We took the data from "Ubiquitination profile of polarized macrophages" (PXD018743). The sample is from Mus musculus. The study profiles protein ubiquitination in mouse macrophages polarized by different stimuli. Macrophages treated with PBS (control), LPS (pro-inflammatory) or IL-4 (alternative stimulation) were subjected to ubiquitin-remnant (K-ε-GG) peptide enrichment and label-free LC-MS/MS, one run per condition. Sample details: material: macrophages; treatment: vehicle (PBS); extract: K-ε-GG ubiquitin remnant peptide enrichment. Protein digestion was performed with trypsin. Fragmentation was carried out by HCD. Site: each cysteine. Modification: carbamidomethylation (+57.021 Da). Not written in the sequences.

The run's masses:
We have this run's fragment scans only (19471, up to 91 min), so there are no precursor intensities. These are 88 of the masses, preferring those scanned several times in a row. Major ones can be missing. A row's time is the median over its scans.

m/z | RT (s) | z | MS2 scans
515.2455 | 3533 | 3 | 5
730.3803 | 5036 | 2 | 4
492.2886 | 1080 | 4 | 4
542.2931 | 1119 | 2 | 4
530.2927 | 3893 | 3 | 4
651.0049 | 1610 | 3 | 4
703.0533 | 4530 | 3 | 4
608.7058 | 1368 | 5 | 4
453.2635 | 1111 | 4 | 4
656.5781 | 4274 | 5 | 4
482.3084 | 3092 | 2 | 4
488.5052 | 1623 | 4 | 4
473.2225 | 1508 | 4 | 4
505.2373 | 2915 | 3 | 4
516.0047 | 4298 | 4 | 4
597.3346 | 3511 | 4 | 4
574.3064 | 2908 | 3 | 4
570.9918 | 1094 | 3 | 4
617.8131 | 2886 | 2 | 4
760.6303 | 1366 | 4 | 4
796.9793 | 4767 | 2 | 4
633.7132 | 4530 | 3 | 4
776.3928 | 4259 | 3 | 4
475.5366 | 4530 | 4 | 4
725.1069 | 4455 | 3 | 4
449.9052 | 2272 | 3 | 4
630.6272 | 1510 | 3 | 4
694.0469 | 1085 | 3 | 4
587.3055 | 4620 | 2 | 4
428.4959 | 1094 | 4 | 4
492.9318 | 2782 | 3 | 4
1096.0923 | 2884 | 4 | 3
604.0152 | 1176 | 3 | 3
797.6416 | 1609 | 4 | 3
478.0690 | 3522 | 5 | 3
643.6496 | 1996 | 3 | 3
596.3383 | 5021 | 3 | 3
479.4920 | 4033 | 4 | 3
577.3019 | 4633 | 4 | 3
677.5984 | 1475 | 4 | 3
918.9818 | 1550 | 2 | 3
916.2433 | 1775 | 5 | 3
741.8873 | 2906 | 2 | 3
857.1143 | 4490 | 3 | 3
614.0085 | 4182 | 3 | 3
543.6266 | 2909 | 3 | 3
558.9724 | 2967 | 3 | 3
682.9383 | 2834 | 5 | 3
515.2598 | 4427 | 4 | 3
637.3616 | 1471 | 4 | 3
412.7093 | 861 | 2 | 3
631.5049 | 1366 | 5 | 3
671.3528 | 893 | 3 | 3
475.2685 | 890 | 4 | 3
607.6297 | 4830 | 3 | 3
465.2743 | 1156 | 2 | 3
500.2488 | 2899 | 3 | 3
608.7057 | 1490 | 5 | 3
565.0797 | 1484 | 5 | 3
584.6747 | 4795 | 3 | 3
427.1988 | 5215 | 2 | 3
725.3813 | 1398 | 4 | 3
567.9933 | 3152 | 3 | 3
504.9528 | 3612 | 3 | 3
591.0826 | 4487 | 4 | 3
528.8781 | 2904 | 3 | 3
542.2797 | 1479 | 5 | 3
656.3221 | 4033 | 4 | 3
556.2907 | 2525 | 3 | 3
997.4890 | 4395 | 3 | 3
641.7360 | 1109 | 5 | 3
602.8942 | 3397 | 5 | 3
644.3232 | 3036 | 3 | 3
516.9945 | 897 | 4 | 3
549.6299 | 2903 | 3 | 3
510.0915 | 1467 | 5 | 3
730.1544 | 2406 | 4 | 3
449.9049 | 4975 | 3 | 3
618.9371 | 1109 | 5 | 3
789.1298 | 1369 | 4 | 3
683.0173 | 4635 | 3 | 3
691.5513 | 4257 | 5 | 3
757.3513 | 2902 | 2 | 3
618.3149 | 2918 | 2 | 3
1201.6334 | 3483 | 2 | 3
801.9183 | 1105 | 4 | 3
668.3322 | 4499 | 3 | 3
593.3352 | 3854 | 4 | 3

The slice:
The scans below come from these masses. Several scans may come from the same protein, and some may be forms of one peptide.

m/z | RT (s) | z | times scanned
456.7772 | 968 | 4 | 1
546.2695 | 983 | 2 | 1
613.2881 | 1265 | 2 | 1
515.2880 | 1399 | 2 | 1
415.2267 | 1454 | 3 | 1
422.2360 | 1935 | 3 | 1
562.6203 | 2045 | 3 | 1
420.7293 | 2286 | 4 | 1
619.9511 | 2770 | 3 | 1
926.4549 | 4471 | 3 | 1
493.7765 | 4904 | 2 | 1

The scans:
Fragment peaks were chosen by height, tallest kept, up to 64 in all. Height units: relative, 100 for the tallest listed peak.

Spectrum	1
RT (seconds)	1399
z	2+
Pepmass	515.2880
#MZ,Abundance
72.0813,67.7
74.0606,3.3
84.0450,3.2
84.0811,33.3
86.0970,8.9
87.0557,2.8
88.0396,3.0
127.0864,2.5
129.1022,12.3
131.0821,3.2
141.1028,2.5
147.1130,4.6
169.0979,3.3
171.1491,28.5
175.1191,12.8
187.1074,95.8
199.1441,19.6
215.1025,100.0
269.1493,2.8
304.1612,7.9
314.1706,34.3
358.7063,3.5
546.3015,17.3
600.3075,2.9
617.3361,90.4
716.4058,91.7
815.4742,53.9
Peak identities: 72.0813: V immonium, 84.0450: E-H2O immonium, 88.0396: a1, 171.1491: internal-VV-CO, 175.1191: y1, 187.1074: a2, 199.1441: internal-VV, 215.1025: b2, 304.1612: y2, 314.1706: b3, 358.7063: y5++, 546.3015: y3, 600.3075: y4-NH3, 617.3361: y4, 716.4058: y5, 815.4742: y6
Top candidate: DVVVAK[GG]ER
ID confidence: very strong, 99%
Other candidates: none close
From: Vacuolar protein sorting-associated protein 41 homolog (Vps41, Q5KU39)

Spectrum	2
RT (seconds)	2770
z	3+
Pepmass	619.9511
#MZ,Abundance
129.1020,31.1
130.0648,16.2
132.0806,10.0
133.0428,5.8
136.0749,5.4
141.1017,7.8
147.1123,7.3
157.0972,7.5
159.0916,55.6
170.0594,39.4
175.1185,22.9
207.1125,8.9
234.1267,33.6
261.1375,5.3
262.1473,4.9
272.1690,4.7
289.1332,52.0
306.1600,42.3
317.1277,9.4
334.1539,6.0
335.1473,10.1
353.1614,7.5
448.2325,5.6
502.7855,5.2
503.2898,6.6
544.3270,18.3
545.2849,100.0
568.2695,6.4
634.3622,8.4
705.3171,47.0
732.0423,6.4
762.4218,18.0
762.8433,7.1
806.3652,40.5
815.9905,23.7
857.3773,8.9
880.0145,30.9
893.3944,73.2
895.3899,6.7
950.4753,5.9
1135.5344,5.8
Peak identities: 133.0428: C(cam) immonium, 159.0916: W immonium, 175.1185: y1, 306.1600: a2, 334.1539: b2, 335.1473: y2, 353.1614: y5++, 448.2325: y3, 545.2849: y4, 568.2695: y8++, 705.3171: y5, 762.8433: y12++, 806.3652: y6, 893.3944: y7, 1135.5344: y8
Top candidate: WFTSSNK[GG]STCPLCR
ID confidence: very strong, 99%
Other candidates: none close
From: E3 ubiquitin-protein ligase listerin (Ltn1, Q6A009)

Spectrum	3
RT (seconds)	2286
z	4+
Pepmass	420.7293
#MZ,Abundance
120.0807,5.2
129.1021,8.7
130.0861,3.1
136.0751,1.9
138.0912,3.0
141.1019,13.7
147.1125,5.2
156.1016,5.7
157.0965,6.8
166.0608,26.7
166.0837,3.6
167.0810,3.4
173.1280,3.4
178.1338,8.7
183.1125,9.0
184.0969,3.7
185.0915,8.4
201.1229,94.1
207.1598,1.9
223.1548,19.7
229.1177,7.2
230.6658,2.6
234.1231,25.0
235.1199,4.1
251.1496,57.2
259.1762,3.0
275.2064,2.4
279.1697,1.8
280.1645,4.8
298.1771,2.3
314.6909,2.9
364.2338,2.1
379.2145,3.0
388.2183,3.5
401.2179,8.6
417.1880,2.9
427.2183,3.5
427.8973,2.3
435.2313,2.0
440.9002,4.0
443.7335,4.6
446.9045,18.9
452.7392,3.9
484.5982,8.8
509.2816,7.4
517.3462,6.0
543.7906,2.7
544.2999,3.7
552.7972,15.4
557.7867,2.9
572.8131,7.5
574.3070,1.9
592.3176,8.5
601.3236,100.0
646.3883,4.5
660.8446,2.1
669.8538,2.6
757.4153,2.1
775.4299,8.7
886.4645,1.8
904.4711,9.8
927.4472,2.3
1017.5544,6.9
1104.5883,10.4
Peak identities: 129.1021: y1-H2O, 130.0861: y1-NH3, 147.1125: y1, 157.0965: internal-PS-CO, 167.0810: internal-PS-H2O, 185.0915: internal-PS, 201.1229: a2, 223.1548: internal-LH-CO, 229.1177: b2, 235.1199: internal-HP, 251.1496: internal-LH, 259.1762: y3++, 275.2064: y2, 280.1645: internal-PSL-H2O, 298.1771: internal-PSL, 314.6909: y4-H2O++, 364.2338: internal-LLH, 379.2145: y5-H2O++, 388.2183: y5++, 401.2179: y9+++, 427.2183: internal-PSLE, 435.2313: internal-LHPS, 443.7335: y6-H2O++, 446.9045: y10+++, 452.7392: y6++, 484.5982: y11+++, 509.2816: y7++, 517.3462: y3, 543.7906: y8-H2O++, 552.7972: y8++, 592.3176: y9-H2O++, 601.3236: y9++, 646.3883: y4, 660.8446: y10-H2O++, 669.8538: y10++, 757.4153: y5-H2O, 775.4299: y5, 886.4645: y6-H2O, 904.4711: y6, 1017.5544: y7, 1104.5883: y8
Top candidate: DLLHPSLEEEK[GG]KK
ID confidence: strong, 95%
Other candidates: DLLHPSLEEEKK[GG]K [very weak, 5%]
Localization is not certain.
From: Small ribosomal subunit protein eS27-like (Rps27l, Q6ZWY3)

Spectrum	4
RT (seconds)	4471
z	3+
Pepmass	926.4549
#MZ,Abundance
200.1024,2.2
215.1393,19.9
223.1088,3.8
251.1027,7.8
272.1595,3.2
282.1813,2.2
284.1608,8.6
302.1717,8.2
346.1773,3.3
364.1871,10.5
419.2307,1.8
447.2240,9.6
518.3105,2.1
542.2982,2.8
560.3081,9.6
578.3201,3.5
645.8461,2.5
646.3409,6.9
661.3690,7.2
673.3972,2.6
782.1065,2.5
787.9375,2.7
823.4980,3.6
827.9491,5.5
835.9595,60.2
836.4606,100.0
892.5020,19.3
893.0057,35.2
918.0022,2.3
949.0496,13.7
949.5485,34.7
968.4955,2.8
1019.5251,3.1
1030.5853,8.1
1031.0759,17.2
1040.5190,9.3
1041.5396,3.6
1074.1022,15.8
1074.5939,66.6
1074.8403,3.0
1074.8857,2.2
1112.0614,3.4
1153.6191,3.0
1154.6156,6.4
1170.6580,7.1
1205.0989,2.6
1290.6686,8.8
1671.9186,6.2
Peak identities: -
Top candidate: unassigned

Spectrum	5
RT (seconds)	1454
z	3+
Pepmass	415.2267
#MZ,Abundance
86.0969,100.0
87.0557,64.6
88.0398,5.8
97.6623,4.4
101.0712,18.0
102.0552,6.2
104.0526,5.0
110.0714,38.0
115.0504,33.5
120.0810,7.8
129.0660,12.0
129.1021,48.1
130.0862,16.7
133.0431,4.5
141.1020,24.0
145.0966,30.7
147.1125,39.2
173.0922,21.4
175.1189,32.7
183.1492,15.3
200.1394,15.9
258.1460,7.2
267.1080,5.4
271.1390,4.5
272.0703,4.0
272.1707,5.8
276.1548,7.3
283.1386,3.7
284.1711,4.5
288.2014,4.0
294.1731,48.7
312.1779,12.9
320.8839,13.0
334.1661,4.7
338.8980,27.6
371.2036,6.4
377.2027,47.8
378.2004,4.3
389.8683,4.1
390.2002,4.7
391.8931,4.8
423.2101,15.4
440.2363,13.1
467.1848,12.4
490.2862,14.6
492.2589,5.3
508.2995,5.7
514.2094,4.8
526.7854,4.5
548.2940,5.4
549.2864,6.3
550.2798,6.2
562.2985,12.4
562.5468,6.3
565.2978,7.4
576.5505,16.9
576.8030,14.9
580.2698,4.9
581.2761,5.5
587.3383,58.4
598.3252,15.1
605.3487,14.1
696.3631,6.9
Peak identities: 86.0969: L/I immonium, 87.0557: N immonium, 101.0712: Q immonium, 102.0552: E immonium, 129.1021: y1-H2O, 130.0862: y1-NH3, 145.0966: a2, 147.1125: y1, 173.0922: b2, 258.1460: y2-H2O, 276.1548: y2, 294.1731: y5++, 377.2027: y3, 490.2862: y4, 549.2864: b9++, 587.3383: y5
Top candidate: TAK[GG]QNPLTEK
ID confidence: very strong, 99%
Other candidates: none close
From: G-protein coupled receptor 183 (Gpr183, Q3U6B2)

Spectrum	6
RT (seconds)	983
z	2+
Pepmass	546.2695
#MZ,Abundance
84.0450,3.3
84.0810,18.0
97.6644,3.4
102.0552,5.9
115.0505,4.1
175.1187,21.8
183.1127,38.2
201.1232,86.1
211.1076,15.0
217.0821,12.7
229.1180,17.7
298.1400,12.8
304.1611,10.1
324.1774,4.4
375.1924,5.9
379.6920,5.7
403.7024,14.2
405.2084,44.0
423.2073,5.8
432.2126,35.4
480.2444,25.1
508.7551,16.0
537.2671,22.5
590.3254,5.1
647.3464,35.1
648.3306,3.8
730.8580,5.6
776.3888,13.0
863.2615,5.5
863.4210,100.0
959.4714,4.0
Peak identities: 84.0450: E-H2O immonium, 102.0552: a1, 175.1187: y1, 201.1232: a2, 211.1076: b2-H2O, 217.0821: internal-SE, 229.1180: b2, 298.1400: b3-H2O, 304.1611: y2, 324.1774: y4++, 379.6920: y5-H2O++, 405.2084: y3, 423.2073: y6-H2O++, 432.2126: y6++, 537.2671: p-H2O++, 647.3464: y4, 776.3888: y5, 863.4210: y6
Top candidate: EVSEK[GG]TER
ID confidence: very strong, 99%
Other candidates: none close
From: Vacuolar protein sorting-associated protein 41 homolog (Vps41, Q5KU39)

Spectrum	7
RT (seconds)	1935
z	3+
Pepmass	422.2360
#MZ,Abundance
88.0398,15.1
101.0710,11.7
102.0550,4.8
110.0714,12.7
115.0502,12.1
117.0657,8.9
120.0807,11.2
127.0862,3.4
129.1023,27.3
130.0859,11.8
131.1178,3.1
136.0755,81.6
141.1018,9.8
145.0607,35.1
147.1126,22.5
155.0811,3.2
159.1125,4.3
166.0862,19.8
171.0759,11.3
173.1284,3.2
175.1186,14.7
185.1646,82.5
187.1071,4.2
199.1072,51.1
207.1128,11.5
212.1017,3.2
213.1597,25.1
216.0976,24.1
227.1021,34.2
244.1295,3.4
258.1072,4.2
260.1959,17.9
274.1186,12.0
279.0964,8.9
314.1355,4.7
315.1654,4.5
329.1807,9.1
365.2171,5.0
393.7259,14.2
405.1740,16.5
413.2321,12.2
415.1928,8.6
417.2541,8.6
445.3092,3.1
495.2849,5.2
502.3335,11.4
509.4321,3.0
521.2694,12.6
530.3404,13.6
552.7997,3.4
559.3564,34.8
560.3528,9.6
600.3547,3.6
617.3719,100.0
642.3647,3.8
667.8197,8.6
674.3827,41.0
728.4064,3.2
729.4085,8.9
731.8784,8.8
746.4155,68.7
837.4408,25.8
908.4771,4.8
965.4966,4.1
Peak identities: 88.0398: D immonium, 129.1023: y1-H2O, 130.0859: y1-NH3, 136.0755: Y immonium, 147.1126: y1, 185.1646: a2, 213.1597: b2, 216.0976: internal-SGA, 244.1295: internal-VSG, 260.1959: y2, 315.1654: internal-VSGA, 329.1807: y5-NH3++, 415.1928: internal-DGK[GG], 502.3335: y3, 559.3564: y4, 674.3827: y5, 837.4408: y6, 908.4771: y7, 965.4966: y8
Top candidate: IVSGAYDGK[GG]IK
ID confidence: very strong, 99%
Other candidates: none close
From: F-box/WD repeat-containing protein 1A (Btrc, Q3ULA2) (or a close relative)

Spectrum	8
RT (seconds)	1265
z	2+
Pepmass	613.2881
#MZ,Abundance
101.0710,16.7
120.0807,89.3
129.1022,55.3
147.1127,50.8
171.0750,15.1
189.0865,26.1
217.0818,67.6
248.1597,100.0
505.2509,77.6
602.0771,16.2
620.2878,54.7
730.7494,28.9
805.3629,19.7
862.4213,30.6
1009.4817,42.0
Peak identities: 101.0710: Q immonium, 120.0807: F immonium, 129.1022: y1-H2O, 147.1127: y1, 189.0865: a2, 217.0818: b2, 248.1597: y2, 505.2509: y7++, 620.2878: y5, 862.4213: y6
Top candidate: TDFK[GG]EQDTK
ID confidence: very strong, 99%
Other candidates: none close
From: E3 ubiquitin-protein ligase listerin (Ltn1, Q6A009)

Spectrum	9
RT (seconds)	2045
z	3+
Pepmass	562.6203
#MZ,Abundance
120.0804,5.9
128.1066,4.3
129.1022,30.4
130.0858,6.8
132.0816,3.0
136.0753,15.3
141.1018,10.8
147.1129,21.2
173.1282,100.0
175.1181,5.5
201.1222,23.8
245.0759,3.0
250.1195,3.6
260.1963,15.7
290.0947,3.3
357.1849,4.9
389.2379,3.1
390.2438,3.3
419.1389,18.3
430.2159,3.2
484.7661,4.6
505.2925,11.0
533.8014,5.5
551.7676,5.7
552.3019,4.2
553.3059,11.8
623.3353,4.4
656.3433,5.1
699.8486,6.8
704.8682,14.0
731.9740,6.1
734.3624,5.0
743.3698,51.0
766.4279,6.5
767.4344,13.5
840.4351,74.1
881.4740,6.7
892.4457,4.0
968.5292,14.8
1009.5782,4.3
Peak identities: 136.0753: Y immonium, 173.1282: a2, 175.1181: y1, 201.1222: b2, 245.0759: internal-DE, 290.0947: internal-SSD, 419.1389: internal-SSDE, 484.7661: y6++, 656.3433: y9++, 699.8486: y10++, 734.3624: y11-H2O++, 743.3698: y4, 840.4351: y5, 968.5292: y6
Top candidate: SISSDEVKPYYK[GG]R
ID confidence: strong, 85%
Other candidates: SISSDEVK[GG]PYYKR [very weak, 15%]
Localization is not certain.
From: E3 ubiquitin-protein ligase listerin (Ltn1, Q6A009)

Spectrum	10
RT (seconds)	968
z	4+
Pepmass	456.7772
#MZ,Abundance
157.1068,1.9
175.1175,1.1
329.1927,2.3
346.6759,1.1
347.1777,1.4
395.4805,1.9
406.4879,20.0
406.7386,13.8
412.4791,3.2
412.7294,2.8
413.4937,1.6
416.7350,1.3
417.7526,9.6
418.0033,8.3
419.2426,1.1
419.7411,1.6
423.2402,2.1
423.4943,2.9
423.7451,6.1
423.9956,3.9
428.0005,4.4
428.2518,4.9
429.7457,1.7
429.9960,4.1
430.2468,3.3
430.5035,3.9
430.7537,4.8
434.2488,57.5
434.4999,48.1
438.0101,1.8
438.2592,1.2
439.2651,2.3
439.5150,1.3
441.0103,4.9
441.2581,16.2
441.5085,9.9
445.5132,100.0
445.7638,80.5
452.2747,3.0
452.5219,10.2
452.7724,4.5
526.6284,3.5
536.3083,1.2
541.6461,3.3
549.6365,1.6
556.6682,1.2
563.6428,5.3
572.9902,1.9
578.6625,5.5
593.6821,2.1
Peak identities: -
Top candidate: no reliable match

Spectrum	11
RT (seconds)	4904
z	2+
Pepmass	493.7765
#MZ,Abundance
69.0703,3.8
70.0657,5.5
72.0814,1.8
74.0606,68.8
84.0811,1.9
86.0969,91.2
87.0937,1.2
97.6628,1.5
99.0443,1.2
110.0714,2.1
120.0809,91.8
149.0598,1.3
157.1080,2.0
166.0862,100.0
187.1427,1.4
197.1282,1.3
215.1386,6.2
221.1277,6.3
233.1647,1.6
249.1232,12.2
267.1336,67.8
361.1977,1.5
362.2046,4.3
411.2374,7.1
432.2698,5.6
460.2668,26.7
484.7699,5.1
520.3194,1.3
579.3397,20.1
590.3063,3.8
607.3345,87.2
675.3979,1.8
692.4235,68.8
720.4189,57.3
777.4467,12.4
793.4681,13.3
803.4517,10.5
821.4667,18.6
Peak identities: -
Top candidate: not identified

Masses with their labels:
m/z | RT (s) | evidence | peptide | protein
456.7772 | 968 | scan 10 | unassigned | -
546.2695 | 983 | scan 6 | EVSEK[GG]TER | Vps41
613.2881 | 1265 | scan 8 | TDFK[GG]EQDTK | Ltn1
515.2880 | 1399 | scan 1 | DVVVAK[GG]ER | Vps41
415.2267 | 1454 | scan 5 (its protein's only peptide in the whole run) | TAK[GG]QNPLTEK | Gpr183 (rests on one peptide)
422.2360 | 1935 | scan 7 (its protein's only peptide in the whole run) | IVSGAYDGK[GG]IK | Btrc (or a close relative) (rests on one peptide)
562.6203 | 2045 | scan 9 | SISSDEVKPYYK[GG]R (site uncertain) | Ltn1
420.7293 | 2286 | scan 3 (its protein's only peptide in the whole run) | DLLHPSLEEEK[GG]KK (site uncertain) | Rps27l (rests on one peptide)
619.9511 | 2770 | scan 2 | WFTSSNK[GG]STCPLCR | Ltn1
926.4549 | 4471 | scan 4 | unassigned | -
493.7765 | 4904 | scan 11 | unassigned | -

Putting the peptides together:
- Scans 1 and 6: 2 peptides of Vacuolar protein sorting-associated protein 41 homolog (Vps41, Q5KU39). These scans cover residues 288-295 and 352-359 of its 853 residues.
- Scans 2, 8 and 9: 3 peptides of E3 ubiquitin-protein ligase listerin (Ltn1, Q6A009). These scans cover residues 983-991, 1099-1111 and 1750-1763 of its 1767 residues.